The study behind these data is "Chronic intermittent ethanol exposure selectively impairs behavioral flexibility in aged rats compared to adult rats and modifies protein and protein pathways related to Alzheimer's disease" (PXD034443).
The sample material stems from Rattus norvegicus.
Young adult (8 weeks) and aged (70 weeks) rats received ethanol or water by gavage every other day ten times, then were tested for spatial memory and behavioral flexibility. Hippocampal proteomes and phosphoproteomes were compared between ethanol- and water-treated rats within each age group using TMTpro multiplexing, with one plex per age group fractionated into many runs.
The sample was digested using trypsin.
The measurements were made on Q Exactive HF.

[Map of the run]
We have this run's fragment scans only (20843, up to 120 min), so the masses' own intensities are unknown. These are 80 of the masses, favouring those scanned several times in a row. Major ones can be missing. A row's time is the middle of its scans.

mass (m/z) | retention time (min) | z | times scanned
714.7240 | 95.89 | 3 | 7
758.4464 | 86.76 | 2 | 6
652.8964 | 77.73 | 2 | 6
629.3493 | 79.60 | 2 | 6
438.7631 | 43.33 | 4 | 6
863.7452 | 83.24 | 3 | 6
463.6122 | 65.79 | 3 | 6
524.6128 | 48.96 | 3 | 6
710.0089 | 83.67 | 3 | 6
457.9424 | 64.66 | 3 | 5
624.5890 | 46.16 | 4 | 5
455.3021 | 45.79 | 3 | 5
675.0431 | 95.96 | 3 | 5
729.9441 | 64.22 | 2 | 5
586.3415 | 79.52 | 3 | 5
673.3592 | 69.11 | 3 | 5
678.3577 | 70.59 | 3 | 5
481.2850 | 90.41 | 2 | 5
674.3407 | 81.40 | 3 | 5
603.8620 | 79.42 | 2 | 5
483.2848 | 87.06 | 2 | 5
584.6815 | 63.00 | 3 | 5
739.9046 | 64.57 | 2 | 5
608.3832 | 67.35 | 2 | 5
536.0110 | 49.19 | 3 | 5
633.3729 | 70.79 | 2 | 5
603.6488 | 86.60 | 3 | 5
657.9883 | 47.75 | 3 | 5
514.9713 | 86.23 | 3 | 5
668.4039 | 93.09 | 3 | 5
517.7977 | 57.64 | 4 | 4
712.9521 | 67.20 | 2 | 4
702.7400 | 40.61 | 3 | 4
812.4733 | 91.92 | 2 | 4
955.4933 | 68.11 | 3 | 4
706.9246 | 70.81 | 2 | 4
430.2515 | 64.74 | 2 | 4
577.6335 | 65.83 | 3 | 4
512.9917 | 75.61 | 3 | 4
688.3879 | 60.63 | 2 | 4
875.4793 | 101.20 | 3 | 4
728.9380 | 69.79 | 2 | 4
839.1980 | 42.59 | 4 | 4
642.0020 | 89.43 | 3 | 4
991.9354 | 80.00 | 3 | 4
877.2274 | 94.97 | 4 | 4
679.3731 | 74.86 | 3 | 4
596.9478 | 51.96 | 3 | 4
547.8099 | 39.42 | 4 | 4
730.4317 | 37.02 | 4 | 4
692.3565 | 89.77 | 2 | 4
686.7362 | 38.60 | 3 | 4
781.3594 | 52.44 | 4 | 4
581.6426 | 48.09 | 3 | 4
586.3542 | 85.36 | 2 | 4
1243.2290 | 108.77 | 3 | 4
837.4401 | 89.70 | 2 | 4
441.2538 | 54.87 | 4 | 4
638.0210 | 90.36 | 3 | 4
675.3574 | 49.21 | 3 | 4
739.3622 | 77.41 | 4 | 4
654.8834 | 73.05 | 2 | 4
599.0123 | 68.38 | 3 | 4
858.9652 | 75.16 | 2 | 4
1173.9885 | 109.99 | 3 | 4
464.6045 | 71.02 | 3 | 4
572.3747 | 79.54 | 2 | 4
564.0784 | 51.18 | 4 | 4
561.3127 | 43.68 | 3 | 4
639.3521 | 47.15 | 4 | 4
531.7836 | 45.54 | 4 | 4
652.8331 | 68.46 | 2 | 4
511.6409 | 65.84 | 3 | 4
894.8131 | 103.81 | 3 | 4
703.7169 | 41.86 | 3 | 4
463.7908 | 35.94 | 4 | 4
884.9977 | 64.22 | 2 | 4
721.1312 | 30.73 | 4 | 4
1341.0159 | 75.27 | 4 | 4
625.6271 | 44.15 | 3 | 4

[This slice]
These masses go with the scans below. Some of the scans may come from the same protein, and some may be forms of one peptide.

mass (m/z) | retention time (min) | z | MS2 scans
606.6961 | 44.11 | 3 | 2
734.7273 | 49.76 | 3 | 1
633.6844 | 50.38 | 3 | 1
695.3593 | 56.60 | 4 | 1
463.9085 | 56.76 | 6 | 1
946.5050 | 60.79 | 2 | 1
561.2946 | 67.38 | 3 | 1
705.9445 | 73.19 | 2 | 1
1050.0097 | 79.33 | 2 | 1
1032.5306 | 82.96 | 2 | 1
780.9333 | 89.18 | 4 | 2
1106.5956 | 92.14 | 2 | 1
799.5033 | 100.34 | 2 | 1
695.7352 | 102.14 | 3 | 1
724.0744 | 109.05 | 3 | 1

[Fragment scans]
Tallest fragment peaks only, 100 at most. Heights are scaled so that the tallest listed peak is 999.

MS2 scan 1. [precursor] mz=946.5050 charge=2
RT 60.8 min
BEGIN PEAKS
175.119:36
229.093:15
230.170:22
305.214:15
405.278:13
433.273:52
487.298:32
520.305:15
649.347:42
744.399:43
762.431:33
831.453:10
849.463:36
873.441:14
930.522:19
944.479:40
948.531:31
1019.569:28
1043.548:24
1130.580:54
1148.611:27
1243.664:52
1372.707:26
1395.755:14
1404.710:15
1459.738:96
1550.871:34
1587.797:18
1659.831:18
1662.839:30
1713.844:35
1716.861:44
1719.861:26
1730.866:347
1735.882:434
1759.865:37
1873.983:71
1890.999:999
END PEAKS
Ions assigned: y1 +R = 175.119, y4 +QAL = 487.298, y6 +QE = 744.399, y7 +E = 873.441, y8 +A = 944.479, y9 +V = 1043.548, y10 +S = 1130.580, y11 +L = 1243.664, y12 +E = 1372.707, y13 +S = 1459.738, b1 +[TMTpro]-Q = 433.273, b2 +S = 520.305, b3 +E = 649.347, b4 +L = 762.431, b5 +S = 849.463, b6 +V = 948.531, b7 +A = 1019.569, b8 +E = 1148.611, b5-H2O = 831.453, b6-H2O = 930.522, a1 = 405.278, intact tag = 305.214
Rank 1: [TMTpro]-QSELSVAEQEQALR (0.99)
Source protein: Coiled-coil domain-containing protein 22 (Ccdc22, P86182)

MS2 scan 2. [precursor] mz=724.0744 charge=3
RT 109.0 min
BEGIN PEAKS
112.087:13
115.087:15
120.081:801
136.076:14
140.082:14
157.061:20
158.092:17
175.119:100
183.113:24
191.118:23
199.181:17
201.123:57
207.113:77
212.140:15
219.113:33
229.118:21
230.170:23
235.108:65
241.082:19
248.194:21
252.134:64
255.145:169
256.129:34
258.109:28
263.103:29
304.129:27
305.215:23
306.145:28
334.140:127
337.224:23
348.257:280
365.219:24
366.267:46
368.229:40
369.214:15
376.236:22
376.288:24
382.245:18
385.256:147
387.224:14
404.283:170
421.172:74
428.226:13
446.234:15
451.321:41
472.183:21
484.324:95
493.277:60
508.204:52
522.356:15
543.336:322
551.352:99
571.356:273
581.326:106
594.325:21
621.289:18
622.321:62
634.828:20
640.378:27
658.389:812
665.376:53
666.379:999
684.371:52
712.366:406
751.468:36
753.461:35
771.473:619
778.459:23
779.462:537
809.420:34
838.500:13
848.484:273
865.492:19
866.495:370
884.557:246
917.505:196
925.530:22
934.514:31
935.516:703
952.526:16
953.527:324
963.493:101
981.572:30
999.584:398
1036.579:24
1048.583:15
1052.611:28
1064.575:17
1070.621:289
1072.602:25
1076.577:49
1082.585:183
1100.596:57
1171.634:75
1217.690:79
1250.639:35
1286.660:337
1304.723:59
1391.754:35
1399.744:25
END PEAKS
Ions assigned: y1 +R = 175.119, y3 +LP = 385.256, y4 +V = 484.324, y5 +S = 571.356, y6 +S = 658.389, y7 +L = 771.473, y8 +L = 884.557, y9 +D = 999.584, y10 +A = 1070.621, y11 +F = 1217.690, y12 +S = 1304.723, y13 +S = 1391.754, b1 +[TMTpro]-V = 404.283, b2 +F = 551.352, b3 +D = 666.379, b4 +I = 779.462, b5 +S = 866.495, b6 +S = 953.527, b7 +F = 1100.596, b8 +A = 1171.634, b9 +D = 1286.660, b10 +L = 1399.744, y1-NH3 = 158.092, y2-NH3 = 255.145, y3-NH3 = 368.229, y6-H2O = 640.378, y7-H2O = 753.461, y9-H2O = 981.572, y10-H2O = 1052.611, b5-H2O = 848.484, b6-H2O = 935.516, b7-H2O = 1082.585, a1 = 376.288, a4 = 751.468, a5 = 838.500, a6 = 925.530, a7 = 1072.602, int IS-H2O = 183.113, int FA-CO = 191.118, int IS = 201.123, int SF-CO = 207.113, int FA = 219.113, int DI = 229.118, int SF = 235.108, int FD = 263.103, int SFA = 306.145, int FAD = 334.140, int LSSV = 387.224, int SFAD = 421.172, immonium R-NH3 = 112.087, immonium F = 120.081, intact tag = 305.215
Rank 1: [TMTpro]-VFDISSFADLLSSVLPR (0.99)
Source protein: Sacsin (Sacs, D4A1D3)

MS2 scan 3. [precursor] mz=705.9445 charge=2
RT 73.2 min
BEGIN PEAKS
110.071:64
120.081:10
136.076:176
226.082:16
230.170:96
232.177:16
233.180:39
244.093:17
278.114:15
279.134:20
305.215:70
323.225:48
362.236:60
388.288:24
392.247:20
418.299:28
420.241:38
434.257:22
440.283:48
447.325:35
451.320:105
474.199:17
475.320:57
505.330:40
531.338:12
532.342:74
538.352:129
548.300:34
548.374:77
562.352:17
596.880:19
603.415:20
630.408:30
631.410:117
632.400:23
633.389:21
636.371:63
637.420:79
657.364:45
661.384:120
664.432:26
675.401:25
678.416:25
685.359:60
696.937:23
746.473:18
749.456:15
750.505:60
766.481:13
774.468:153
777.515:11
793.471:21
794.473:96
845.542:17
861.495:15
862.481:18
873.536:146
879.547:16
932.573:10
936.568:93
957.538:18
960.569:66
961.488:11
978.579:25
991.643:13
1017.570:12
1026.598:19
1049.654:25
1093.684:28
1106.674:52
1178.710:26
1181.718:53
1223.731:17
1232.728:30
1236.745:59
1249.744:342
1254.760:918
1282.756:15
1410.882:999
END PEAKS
Ions assigned: y1 +K[TMTpro] = 451.320, y2 +S = 538.352, y3 +V = 637.420, y4 +L = 750.505, y5 +E = 879.547, y6 +G = 936.568, y7 +I = 1049.654, b1 +[TMTpro]-G = 362.236, b2 +I = 475.320, b3 +G = 532.342, b4 +E = 661.384, b5 +L = 774.468, b6 +V = 873.536, b7 +S = 960.569, a2 = 447.325, a4 = 633.389, a5 = 746.473, a6 = 845.542, a7 = 932.573, parent-H2O^2+ = 696.937, parent = 1410.882, intact tag = 305.215
Rank 1: [TMTpro]-GIGELVSK[TMTpro] (0.99)
Source protein: Exonuclease 3'-5' domain-containing protein 2 (Exd2, B2GUW4)

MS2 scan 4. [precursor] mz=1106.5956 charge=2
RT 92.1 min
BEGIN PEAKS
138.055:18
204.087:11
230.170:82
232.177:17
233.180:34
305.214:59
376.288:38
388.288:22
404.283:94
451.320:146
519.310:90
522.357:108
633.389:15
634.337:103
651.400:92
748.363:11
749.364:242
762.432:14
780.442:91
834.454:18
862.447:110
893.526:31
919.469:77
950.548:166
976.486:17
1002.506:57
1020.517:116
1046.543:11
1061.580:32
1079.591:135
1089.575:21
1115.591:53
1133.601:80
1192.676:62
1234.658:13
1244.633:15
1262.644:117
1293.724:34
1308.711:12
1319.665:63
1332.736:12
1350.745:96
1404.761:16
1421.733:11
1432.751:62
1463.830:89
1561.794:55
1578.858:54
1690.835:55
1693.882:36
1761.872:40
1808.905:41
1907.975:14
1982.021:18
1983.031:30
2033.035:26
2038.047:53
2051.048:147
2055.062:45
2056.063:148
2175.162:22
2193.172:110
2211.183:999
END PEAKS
Ions assigned: y1 +K[TMTpro] = 451.320, y2 +A = 522.357, y3 +E = 651.400, y4 +E = 780.442, y5 +L = 893.526, y6 +G = 950.548, y7 +E = 1079.591, y8 +I = 1192.676, y9 +T = 1293.724, y10 +G = 1350.745, y11 +L = 1463.830, y12 +D = 1578.858, y13 +D = 1693.882, y14 +D = 1808.905, b1 +[TMTpro]-V = 404.283, b2 +D = 519.310, b3 +D = 634.337, b4 +D = 749.364, b5 +L = 862.447, b6 +G = 919.469, b7 +T = 1020.517, b8 +I = 1133.601, b9 +E = 1262.644, b10 +G = 1319.665, b11 +L = 1432.751, b12 +E = 1561.794, b13 +E = 1690.835, b14 +A = 1761.872, y3-H2O = 633.389, y4-H2O = 762.432, y7-H2O = 1061.580, y10-H2O = 1332.736, b7-H2O = 1002.506, b8-H2O = 1115.591, b9-H2O = 1244.633, a1 = 376.288, a5 = 834.454, a11 = 1404.761, intact tag = 305.214
Rank 1: [TMTpro]-VDDDLGTIEGLEEAK[TMTpro] (0.99)
Source protein: Myosin-10 (Myh10, Q9JLT0)

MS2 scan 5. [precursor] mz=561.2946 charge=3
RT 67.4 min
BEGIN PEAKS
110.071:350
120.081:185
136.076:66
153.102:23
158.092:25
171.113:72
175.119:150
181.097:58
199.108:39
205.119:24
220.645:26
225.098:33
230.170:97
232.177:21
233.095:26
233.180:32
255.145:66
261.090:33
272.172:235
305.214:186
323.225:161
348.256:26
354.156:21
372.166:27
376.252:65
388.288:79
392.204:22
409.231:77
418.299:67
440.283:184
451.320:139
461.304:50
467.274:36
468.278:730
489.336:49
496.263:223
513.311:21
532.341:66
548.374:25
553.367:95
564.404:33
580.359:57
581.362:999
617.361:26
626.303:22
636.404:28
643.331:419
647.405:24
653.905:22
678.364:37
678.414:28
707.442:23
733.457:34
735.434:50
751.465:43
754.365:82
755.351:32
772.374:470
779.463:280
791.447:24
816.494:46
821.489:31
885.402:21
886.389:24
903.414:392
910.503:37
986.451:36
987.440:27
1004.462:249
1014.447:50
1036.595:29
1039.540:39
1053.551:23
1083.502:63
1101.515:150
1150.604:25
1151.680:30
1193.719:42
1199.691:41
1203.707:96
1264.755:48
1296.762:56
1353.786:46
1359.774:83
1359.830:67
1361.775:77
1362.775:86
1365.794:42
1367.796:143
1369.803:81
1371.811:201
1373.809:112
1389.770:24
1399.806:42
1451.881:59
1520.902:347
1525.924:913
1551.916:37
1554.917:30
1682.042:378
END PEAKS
Ions assigned: y1 +R = 175.119, y2 +P = 272.172, y3 +H = 409.231, y3^2+ = 205.119, y4 +S = 496.263, y5 +F = 643.331, y6 +E = 772.374, y7 +M = 903.414, y8 +T = 1004.462, y9 +P = 1101.515, b1 +[TMTpro]-Y = 468.278, b2 +L = 581.362, b3 +P = 678.414, b4 +T = 779.463, b5 +M = 910.503, b6 +E = 1039.540, y1-NH3 = 158.092, y2-NH3 = 255.145, y3-NH3 = 392.204, y5-NH3 = 626.303, y6-H2O = 754.365, y6-NH3 = 755.351, y7-H2O = 885.402, y7-NH3 = 886.389, y8-H2O = 986.451, y8-NH3 = 987.440, y9-H2O = 1083.502, a1 = 440.283, a2 = 553.367, a4 = 751.465, int PT-CO = 171.113, int PT-H2O = 181.097, int PT = 199.108, int SH = 225.098, int TM = 233.095, int ME = 261.090, int FSH-H2O = 354.156, int FSH = 372.166, immonium H = 110.071, immonium F = 120.081, immonium Y = 136.076, intact tag = 305.214
Rank 1: [TMTpro]-YLPTMEFSHPR (0.99)
Source protein: 5'-3' exonuclease PLD3 (Pld3, Q5FVH2)

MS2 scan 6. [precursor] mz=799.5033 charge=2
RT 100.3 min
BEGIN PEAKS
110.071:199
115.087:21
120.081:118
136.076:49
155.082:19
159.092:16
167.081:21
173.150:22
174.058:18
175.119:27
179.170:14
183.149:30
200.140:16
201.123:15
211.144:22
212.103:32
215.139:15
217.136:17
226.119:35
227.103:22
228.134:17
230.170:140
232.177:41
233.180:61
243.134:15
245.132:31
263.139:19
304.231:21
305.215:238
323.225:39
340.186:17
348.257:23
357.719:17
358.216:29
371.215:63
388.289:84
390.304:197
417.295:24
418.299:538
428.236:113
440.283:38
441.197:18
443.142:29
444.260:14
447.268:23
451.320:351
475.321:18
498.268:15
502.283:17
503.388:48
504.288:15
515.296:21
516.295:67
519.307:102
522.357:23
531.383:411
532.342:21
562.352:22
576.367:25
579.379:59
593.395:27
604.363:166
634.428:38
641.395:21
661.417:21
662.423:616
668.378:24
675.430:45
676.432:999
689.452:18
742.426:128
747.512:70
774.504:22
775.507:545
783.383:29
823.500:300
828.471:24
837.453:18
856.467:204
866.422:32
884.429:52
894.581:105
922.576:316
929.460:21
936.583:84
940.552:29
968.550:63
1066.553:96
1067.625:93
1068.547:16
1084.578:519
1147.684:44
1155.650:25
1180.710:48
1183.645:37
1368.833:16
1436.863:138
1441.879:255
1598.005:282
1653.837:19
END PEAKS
Ions assigned: y1 +K[TMTpro] = 451.320, y2 +Q = 579.379, y3 +P = 676.432, y4 +F = 823.500, y5 +L = 936.583, y6 +M = 1067.625, y7 +I = 1180.710, b1 +[TMTpro]-L = 418.299, b2 +I = 531.383, b3 +M = 662.423, b4 +L = 775.507, b5 +F = 922.576, b7 +PQ = 1147.684, y2-NH3 = 562.352, a1 = 390.304, a2 = 503.388, a3 = 634.428, a4 = 747.512, a5 = 894.581, parent = 1598.005, int IM-CO = 217.136, int PQ = 226.119, int IM = 245.132, int IML = 358.216, immonium F = 120.081, intact tag = 305.215
Rank 1: [TMTpro]-LIMLFPQK[TMTpro] (0.99)
Source protein: Sacsin (Sacs, D4A1D3)

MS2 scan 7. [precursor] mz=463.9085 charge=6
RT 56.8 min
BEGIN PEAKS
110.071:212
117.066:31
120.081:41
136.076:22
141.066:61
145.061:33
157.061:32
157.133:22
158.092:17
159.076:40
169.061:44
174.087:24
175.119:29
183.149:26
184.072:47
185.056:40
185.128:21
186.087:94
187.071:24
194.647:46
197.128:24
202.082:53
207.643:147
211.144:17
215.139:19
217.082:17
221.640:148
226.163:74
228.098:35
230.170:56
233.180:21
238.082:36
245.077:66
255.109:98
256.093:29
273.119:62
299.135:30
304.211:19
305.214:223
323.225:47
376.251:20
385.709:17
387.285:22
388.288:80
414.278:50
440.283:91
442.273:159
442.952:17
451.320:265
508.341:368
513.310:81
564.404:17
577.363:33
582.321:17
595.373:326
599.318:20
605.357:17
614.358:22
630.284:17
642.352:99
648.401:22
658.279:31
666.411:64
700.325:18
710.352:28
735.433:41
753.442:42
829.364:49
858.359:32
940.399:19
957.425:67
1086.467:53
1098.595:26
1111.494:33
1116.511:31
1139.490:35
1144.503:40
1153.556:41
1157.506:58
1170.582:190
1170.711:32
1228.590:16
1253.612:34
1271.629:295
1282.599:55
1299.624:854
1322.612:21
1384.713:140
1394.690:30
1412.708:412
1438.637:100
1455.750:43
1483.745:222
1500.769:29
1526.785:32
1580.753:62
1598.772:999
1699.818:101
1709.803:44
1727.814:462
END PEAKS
Ions assigned: y1 +K[TMTpro] = 451.320, y1^2+ = 226.163, y2 +G = 508.341, y3 +S = 595.373, y4 +A = 666.411, y5 +S = 753.442, b1 +[TMTpro]-H = 442.273, b1^2+ = 221.640, b2 +A = 513.310, b3 +E = 642.352, b4^2+ +Q = 385.709, b7 +ERD = 1170.582, b8 +E = 1299.624, b9 +L = 1412.708, b10 +A = 1483.745, b11 +D = 1598.772, b12 +E = 1727.814, y3-H2O = 577.363, y4-H2O = 648.401, y5-H2O = 735.433, b7-NH3 = 1153.556, b8-NH3 = 1282.599, b9-H2O = 1394.690, b11-H2O = 1580.753, b12-H2O = 1709.803, a1 = 414.278, a3 = 614.358, a8 = 1271.629, a9 = 1384.713, a10 = 1455.750, a12 = 1699.818, int SG-CO = 117.066, int SA-H2O = 141.066, int SG = 145.061, int LA-CO = 157.133, int AN-CO = 158.092, int SA = 159.076, int NS-CO = 174.087, int NS-H2O = 184.072, int LA = 185.128, int AN = 186.087, int AD = 187.071, int NS = 202.082, int DE-CO = 217.082, int DE = 245.077, int ANS-H2O = 255.109, int ANS = 273.119, immonium H = 110.071, intact tag = 305.214
Rank 1: [TMTpro]-HAEQERDELADEIANSASGK[TMTpro] (0.99)
Source protein: Myosin-10 (Myh10, Q9JLT0)

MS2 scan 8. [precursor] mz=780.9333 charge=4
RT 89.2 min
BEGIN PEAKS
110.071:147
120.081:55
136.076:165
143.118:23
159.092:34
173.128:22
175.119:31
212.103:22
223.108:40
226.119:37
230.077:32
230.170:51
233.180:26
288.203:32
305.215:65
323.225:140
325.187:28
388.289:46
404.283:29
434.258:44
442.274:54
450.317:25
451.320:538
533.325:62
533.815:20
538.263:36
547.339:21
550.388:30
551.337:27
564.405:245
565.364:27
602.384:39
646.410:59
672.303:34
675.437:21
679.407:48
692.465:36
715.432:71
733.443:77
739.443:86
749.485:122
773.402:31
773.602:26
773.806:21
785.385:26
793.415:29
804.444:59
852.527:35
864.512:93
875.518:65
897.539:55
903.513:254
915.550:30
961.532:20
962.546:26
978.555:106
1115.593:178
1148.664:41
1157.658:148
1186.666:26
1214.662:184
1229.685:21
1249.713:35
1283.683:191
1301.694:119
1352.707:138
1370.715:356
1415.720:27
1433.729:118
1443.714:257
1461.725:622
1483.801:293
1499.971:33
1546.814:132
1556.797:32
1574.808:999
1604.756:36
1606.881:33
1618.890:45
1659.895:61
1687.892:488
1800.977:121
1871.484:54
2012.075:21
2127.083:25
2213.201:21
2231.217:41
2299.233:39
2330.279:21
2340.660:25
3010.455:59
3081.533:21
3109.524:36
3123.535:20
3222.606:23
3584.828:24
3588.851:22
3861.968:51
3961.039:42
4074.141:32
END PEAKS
Ions assigned: y1 +K[TMTpro] = 451.320, y2 +I = 564.405, y3 +Q = 692.465, y4 +G = 749.485, y5 +D = 864.512, y6 +N = 978.555, y8 +GL = 1148.664, y9 +T = 1249.713, b1 +[TMTpro]-H = 442.274, b4 +HPQ = 804.444, b5 +V = 903.513, b7 +PD = 1115.593, b8 +V = 1214.662, b9 +S = 1301.694, b10 +C[Carbamidomethyl] = 1461.725, b11 +L = 1574.808, b12 +I = 1687.892, b13 +L = 1800.977, y3-NH3 = 675.437, y6-NH3 = 961.532, b9-H2O = 1283.683, b10-H2O = 1443.714, b11-H2O = 1556.797, b16-H2O = 2012.075, a2 = 551.337, a5 = 875.518, a8 = 1186.666, a10 = 1433.729, a11 = 1546.814, a12 = 1659.895, int PQ = 226.119, int ND = 230.077, int PQV = 325.187, int PDVSC[Carbamidomethyl]L = 672.303, immonium H = 110.071, intact tag = 305.215
Rank 1: [TMTpro]-HHPQVPDVSC[Carbamidomethyl]LILATGLNDGQIK[TMTpro] (0.99)
Source protein: WD repeat and SOCS box-containing protein 2 (Wsb2, A6J1N7)

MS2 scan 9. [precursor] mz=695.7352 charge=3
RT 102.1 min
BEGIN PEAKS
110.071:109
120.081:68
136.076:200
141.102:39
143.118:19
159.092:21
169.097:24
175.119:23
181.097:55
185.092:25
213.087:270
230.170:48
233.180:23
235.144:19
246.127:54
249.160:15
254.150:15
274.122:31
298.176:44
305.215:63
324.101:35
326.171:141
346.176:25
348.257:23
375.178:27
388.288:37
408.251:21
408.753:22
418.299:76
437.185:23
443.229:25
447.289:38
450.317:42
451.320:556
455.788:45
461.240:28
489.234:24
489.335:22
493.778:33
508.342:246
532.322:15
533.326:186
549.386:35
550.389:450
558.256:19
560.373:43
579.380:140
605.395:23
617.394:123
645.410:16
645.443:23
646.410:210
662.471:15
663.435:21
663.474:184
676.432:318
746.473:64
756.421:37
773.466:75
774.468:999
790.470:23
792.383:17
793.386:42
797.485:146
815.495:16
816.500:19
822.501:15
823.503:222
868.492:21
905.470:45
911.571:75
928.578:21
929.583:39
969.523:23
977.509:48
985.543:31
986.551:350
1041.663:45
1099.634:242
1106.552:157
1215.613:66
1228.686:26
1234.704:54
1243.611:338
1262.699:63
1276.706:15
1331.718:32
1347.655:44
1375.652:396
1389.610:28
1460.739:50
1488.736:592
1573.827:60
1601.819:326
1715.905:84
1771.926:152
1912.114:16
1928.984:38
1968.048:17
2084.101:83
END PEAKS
Ions assigned: y1 +K[TMTpro] = 451.320, y2 +V = 550.389, y3 +L = 663.474, y4 +C[Carbamidomethyl] = 823.503, b1 +[TMTpro]-L = 418.299, b2 +D = 533.326, b3 +L = 646.410, b4 +Q = 774.468, b6 +PD = 986.551, b7 +L = 1099.634, b8 +Y = 1262.699, b6-NH3 = 969.523, a4 = 746.473, a8 = 1234.704, int PDL = 326.171, int LYC[Carbamidomethyl] = 437.185, int PDLY = 489.234, immonium Y = 136.076, intact tag = 305.215
Rank 1: [TMTpro]-LDLQPDLYC[Carbamidomethyl]LVK[TMTpro] (0.99)
Source protein: Sacsin (Sacs, D4A1D3)
Probable co-eluting peptide: [TMTpro]-DEGWLAEHMLILGITNPAGK[TMTpro], 4+, precursor 694.14. Ions: y2 = 508.342, y3 = 579.380, y4 = 676.432, y5 = 790.470, b4 = 792.383, b5 = 905.470

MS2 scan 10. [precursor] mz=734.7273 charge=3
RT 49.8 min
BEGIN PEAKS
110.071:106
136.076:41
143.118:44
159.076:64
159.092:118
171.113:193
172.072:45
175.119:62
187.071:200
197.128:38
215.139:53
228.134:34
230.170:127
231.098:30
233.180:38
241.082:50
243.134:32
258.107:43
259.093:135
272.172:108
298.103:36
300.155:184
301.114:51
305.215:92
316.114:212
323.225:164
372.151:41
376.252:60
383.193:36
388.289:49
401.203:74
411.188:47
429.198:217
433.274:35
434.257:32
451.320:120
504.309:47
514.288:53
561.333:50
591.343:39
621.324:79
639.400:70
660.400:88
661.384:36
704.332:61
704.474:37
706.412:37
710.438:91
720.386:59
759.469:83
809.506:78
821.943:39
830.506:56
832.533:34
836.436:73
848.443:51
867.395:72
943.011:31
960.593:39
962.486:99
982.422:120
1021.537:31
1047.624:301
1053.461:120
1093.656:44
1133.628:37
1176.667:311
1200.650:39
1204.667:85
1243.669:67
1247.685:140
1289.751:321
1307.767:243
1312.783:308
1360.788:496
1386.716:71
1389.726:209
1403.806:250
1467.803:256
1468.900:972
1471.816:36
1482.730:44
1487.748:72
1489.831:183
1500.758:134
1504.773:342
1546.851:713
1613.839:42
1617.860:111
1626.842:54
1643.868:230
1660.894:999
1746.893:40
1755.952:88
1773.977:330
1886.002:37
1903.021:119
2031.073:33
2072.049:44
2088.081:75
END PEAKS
Ions assigned: y1 +R = 175.119, y2 +P = 272.172, y3 +K[TMTpro] = 704.474, y4 +Q = 832.533, y5 +Q = 960.593, y6 +S = 1047.624, y7 +E = 1176.667, y8 +L = 1289.751, y9 +A = 1360.788, y10 +E = 1489.831, y11 +G = 1546.851, y12 +N = 1660.894, y13 +I = 1773.977, y14 +E = 1903.021, b2 +LG = 171.113, b3 +E = 300.155, b4 +E = 429.198, y10-H2O = 1471.816, y12-NH3 = 1643.868, y12-H2O^2+ = 821.943, y14-NH3 = 1886.002, y14-H2O^2+ = 943.011, y16-NH3 = 2072.049, b4-H2O = 411.188, a2 = 143.118, a4 = 401.203, int GE-CO = 159.076, int NG = 172.072, int GE = 187.071, int EI-CO = 215.139, int IN = 228.134, int EE-CO = 231.098, int EE-H2O = 241.082, int EI = 243.134, int GEA = 258.107, int EE = 259.093, int GEE-H2O = 298.103, int NGE = 301.114, int GEE = 316.114, int NGEA = 372.151, intact tag = 305.215
Rank 1: LGEEINGEALESQQK[TMTpro]PR (0.99)
Source protein: Exonuclease 3'-5' domain-containing protein 2 (Exd2, B2GUW4)

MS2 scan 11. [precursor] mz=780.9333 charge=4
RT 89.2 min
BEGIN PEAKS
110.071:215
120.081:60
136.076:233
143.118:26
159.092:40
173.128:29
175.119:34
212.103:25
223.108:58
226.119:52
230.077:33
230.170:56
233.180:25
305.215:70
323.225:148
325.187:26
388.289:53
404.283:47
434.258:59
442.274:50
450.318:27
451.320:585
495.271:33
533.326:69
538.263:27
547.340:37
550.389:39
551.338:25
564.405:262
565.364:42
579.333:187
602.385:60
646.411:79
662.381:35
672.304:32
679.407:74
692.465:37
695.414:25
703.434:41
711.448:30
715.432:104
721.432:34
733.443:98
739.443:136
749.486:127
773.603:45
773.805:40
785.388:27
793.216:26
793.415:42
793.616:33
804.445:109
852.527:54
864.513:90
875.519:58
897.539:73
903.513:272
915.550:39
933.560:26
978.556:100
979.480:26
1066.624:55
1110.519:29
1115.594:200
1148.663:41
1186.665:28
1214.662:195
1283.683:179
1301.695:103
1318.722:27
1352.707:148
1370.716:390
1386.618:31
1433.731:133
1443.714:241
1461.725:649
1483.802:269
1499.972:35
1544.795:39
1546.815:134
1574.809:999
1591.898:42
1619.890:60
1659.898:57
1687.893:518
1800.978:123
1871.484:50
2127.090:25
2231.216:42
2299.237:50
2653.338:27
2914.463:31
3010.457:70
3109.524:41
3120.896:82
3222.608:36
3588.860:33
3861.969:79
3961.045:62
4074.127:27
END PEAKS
The same precursor as scan 8 and at about the same time. The peaks in common include that scan's b13, y1, y2, y3, y4, y5, y6 and y8.
Ions assigned: y1 +K[TMTpro] = 451.320, y2 +I = 564.405, y3 +Q = 692.465, y4 +G = 749.486, y5 +D = 864.513, y6 +N = 978.556, y8 +GL = 1148.663, b1 +[TMTpro]-H = 442.274, b2 +H = 579.333, b4 +PQ = 804.445, b5 +V = 903.513, b7 +PD = 1115.594, b8 +V = 1214.662, b9 +S = 1301.695, b10 +C[Carbamidomethyl] = 1461.725, b11 +L = 1574.809, b12 +I = 1687.893, b13 +L = 1800.978, b9-H2O = 1283.683, b10-H2O = 1443.714, a2 = 551.338, a5 = 875.519, a8 = 1186.665, a10 = 1433.731, a11 = 1546.815, a12 = 1659.898, int PQ = 226.119, int ND = 230.077, int PQV = 325.187, int PDVSC[Carbamidomethyl]L = 672.304, immonium H = 110.071, intact tag = 305.215
Rank 1: [TMTpro]-HHPQVPDVSC[Carbamidomethyl]LILATGLNDGQIK[TMTpro] (0.99)
Source protein: WD repeat and SOCS box-containing protein 2 (Wsb2, A6J1N7)

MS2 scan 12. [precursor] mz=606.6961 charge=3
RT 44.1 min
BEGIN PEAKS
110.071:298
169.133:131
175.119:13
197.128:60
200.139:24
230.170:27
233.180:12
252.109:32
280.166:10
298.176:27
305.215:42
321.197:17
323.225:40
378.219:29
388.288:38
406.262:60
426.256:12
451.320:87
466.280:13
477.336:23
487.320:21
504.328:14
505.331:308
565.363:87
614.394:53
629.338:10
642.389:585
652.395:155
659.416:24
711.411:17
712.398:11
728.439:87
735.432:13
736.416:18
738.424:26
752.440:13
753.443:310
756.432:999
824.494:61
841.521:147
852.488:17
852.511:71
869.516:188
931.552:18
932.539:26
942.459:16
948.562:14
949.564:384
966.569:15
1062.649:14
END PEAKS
Ions assigned: y1 +K[TMTpro] = 451.320, y2 +N = 565.363, y3 +S = 652.395, y4 +T = 753.443, y5 +V = 852.511, y6 +P = 949.564, y7 +I = 1062.649, b1 +[TMTpro]-T = 406.262, b2 +V = 505.331, b3 +H = 642.389, b4 +N = 756.432, b5 +I = 869.516, b6 +P = 966.569, y4-H2O = 735.432, y4-NH3 = 736.416, y6-H2O = 931.552, y6-NH3 = 932.539, y6-H2O^2+ = 466.280, b2-H2O = 487.320, b4-H2O = 738.424, b5-NH3 = 852.488, b5-H2O^2+ = 426.256, b6-H2O = 948.562, a2 = 477.336, a3 = 614.394, a4 = 728.439, a5 = 841.521, int PV-CO = 169.133, int PV = 197.128, int HN = 252.109, int PVT-H2O = 280.166, int PVT = 298.176, immonium H = 110.071, intact tag = 305.215
Rank 1: [TMTpro]-TVHNIPVTSNK[TMTpro] (0.99)
Source protein: Active breakpoint cluster region-related protein (Abr, A0A0G2JTR4)

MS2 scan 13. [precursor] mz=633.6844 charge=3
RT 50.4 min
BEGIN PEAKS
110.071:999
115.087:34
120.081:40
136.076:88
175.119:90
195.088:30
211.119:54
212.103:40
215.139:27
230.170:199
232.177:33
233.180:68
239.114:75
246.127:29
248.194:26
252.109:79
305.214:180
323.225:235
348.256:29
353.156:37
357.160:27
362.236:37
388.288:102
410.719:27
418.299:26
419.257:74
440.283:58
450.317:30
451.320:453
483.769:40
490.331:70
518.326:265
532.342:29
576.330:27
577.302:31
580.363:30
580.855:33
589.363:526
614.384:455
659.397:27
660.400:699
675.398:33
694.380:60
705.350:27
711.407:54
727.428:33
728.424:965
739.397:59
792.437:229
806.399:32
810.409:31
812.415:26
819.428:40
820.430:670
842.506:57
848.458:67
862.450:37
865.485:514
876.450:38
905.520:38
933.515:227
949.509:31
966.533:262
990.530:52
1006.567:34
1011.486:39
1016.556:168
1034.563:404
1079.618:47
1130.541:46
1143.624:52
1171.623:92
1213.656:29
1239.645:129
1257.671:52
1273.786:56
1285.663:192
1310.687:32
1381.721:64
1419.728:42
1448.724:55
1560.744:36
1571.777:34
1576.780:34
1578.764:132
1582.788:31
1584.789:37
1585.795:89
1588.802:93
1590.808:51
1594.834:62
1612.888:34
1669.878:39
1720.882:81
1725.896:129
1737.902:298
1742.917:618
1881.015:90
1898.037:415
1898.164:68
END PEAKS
Ions assigned: y1 +K[TMTpro] = 451.320, y2 +Y = 614.384, y3 +N = 728.424, y4 +H = 865.485, y5 +T = 966.533, y5^2+ = 483.769, y6 +I = 1079.618, y7 +C[Carbamidomethyl] = 1239.645, y8 +A = 1310.687, y9 +A = 1381.721, b1 +[TMTpro]-G = 362.236, b2 +G = 419.257, b3 +V = 518.326, b4 +A = 589.363, b5 +A = 660.400, b6 +C[Carbamidomethyl] = 820.430, b7 +I = 933.515, b8 +T = 1034.563, b9 +H = 1171.623, b10 +N = 1285.663, b11 +Y = 1448.724, y4-NH3 = 848.458, y5-NH3 = 949.509, b8-H2O = 1016.556, a3 = 490.331, a6 = 792.437, a7 = 905.520, a8 = 1006.567, a9 = 1143.624, a10 = 1257.671, int TH-CO = 211.119, int IT = 215.139, int TH = 239.114, int HN = 252.109, int THN = 353.156, immonium H = 110.071, immonium Y = 136.076, intact tag = 305.214
Rank 1: [TMTpro]-GGVAAC[Carbamidomethyl]ITHNYK[TMTpro] (0.99)
Source protein: Sacsin (Sacs, D4A1D3)

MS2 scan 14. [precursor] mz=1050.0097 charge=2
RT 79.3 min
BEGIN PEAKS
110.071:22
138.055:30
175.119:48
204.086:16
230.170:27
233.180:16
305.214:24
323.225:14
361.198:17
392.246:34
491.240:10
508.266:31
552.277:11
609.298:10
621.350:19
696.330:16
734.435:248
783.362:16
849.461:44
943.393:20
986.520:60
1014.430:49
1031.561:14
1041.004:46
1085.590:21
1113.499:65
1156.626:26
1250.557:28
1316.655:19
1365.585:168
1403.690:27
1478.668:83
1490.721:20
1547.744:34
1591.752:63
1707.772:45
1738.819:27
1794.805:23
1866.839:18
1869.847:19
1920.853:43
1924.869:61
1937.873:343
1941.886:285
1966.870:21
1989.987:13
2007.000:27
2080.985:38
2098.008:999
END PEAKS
Ions assigned: y1 +R = 175.119, y2 +W = 361.198, y3 +F = 508.266, y4 +I = 621.350, y5 +L = 734.435, y6 +D = 849.461, y7 +H = 986.520, y8 +V = 1085.590, y9 +A = 1156.626, y10 +C[Carbamidomethyl] = 1316.655, y11 +S = 1403.690, y12 +S = 1490.721, y13 +G = 1547.744, y14 +C[Carbamidomethyl] = 1707.772, b1 +[TMTpro]-S = 392.246, b2 +C[Carbamidomethyl] = 552.277, b3 +G = 609.298, b4 +S = 696.330, b5 +S = 783.362, b6 +C[Carbamidomethyl] = 943.393, b7 +A = 1014.430, b8 +V = 1113.499, b9 +H = 1250.557, b10 +D = 1365.585, b11 +L = 1478.668, b12 +I = 1591.752, b13 +F = 1738.819, y3-NH3 = 491.240, parent-H2O^2+ = 1041.004, immonium H = 110.071, intact tag = 305.214
Rank 1: [TMTpro]-SC[Carbamidomethyl]GSSC[Carbamidomethyl]AVHDLIFWR (0.99)
Source protein: Isoform 2 of Reticulon-3 (Rtn3, Q6RJR6-2) (or a close relative)

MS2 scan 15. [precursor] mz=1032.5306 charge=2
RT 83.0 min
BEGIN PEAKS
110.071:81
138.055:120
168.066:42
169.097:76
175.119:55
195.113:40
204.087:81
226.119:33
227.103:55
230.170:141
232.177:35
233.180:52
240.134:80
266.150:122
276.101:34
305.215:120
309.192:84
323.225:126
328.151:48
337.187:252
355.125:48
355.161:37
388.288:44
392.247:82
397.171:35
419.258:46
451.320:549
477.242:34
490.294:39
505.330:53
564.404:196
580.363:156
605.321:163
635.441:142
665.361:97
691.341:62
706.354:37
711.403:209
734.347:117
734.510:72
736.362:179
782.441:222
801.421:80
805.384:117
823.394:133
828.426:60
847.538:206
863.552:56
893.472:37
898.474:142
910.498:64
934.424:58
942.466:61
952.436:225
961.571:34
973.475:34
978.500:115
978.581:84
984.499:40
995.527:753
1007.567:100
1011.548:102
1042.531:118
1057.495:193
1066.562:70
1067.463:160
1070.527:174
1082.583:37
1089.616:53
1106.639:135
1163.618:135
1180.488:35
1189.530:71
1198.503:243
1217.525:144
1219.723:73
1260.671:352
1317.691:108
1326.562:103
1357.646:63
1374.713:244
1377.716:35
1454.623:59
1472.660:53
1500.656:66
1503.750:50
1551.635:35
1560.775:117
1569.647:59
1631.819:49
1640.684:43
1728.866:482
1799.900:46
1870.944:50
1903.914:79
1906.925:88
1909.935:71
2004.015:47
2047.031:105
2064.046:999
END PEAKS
Ions assigned: y1 +K[TMTpro] = 451.320, y2 +I = 564.404, y4 +PW = 847.538, y5 +C[Carbamidomethyl] = 1007.567, b1 +[TMTpro]-S = 392.247, b2 +L = 505.330, b3 +C[Carbamidomethyl] = 665.361, b4 +Y = 828.426, b5 +N = 942.466, b6 +D = 1057.495, b7 +C[Carbamidomethyl] = 1217.525, b9 +PW = 1500.656, a7 = 1189.530, a9 = 1472.660, parent = 2064.046, intact tag = 305.215
Rank 1: [TMTpro]-SLC[Carbamidomethyl]YNDC[Carbamidomethyl]PWIK[TMTpro] (0.99)
Source protein: Sacsin (Sacs, D4A1D3)

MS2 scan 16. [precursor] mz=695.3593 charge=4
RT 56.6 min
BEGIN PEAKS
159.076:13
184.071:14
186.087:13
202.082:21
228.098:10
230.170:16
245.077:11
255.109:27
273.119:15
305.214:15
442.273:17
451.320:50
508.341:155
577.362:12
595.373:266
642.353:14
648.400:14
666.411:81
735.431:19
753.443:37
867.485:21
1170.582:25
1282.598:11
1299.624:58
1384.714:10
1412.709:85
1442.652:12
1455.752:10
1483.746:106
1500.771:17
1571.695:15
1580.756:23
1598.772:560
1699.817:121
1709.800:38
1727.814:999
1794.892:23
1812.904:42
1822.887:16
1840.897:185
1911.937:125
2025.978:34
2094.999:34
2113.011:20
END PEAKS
The same neutral mass as scan 7, at another charge and at about the same time. The peaks in common include scan 7's b10, b11, b12, y1, y2, y3, y4 and y5.
Ions assigned: y1 +K[TMTpro] = 451.320, y2 +G = 508.341, y3 +S = 595.373, y4 +A = 666.411, y5 +S = 753.443, y6 +N = 867.485, b1 +[TMTpro]-H = 442.273, b3 +AE = 642.353, b7 = 1170.582, b8 +E = 1299.624, b9 +L = 1412.709, b10 +A = 1483.746, b11 +D = 1598.772, b12 +E = 1727.814, b13 +I = 1840.897, b14 +A = 1911.937, b15 +N = 2025.978, b16 +S = 2113.011, y3-H2O = 577.362, y4-H2O = 648.400, y5-H2O = 735.431, b8-NH3 = 1282.598, b11-H2O = 1580.756, b12-H2O = 1709.800, b13-H2O = 1822.887, b16-H2O = 2094.999, a9 = 1384.714, a10 = 1455.752, a12 = 1699.817, a13 = 1812.904, int SA = 159.076, int NS-H2O = 184.071, int AN = 186.087, int NS = 202.082, int DE = 245.077, int ANS-H2O = 255.109, int ANS = 273.119, intact tag = 305.214
Rank 1: [TMTpro]-HAEQERDELADEIANSASGK[TMTpro] (0.99)
Source protein: Myosin-10 (Myh10, Q9JLT0)

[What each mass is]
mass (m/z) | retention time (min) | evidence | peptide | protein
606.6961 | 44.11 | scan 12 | [TMTpro]-TVHNIPVTSNK[TMTpro] | Abr
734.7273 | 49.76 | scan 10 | LGEEINGEALESQQK[TMTpro]PR | Exd2
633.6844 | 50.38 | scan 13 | [TMTpro]-GGVAAC[Carbamidomethyl]ITHNYK[TMTpro] | Sacs
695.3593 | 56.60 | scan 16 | [TMTpro]-HAEQERDELADEIANSASGK[TMTpro] | Myh10
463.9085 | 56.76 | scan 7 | [TMTpro]-HAEQERDELADEIANSASGK[TMTpro] | Myh10
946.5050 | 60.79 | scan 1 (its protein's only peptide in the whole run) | [TMTpro]-QSELSVAEQEQALR | Ccdc22 (rests on one peptide)
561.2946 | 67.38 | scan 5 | [TMTpro]-YLPTMEFSHPR | Pld3
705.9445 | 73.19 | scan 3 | [TMTpro]-GIGELVSK[TMTpro] | Exd2
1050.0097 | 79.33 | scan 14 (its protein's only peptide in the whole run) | [TMTpro]-SC[Carbamidomethyl]GSSC[Carbamidomethyl]AVHDLIFWR | Rtn3 (or a close relative) (rests on one peptide)
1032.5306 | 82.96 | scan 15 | [TMTpro]-SLC[Carbamidomethyl]YNDC[Carbamidomethyl]PWIK[TMTpro] | Sacs
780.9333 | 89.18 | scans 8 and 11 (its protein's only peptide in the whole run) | [TMTpro]-HHPQVPDVSC[Carbamidomethyl]LILATGLNDGQIK[TMTpro] | Wsb2 (rests on one peptide)
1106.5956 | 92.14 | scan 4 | [TMTpro]-VDDDLGTIEGLEEAK[TMTpro] | Myh10
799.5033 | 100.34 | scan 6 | [TMTpro]-LIMLFPQK[TMTpro] | Sacs
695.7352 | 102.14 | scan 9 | [TMTpro]-LDLQPDLYC[Carbamidomethyl]LVK[TMTpro] | Sacs
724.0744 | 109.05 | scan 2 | [TMTpro]-VFDISSFADLLSSVLPR | Sacs

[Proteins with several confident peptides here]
- Scans 2, 6, 9, 13 and 15: 5 peptides of Sacsin (Sacs, D4A1D3). These scans cover residues 2475-2485, 2861-2872, 2978-2989, 3218-3234 and 3971-3978 of its 4590 residues.
- Scans 3 and 10: 2 peptides of Exonuclease 3'-5' domain-containing protein 2 (Exd2, B2GUW4). These scans cover residues 327-343 and 410-417 of its 648 residues.
- Scans 4, 7 and 16: 2 peptides of Myosin-10 (Myh10, Q9JLT0). These scans cover residues 1380-1394 and 1705-1724 of its 1976 residues.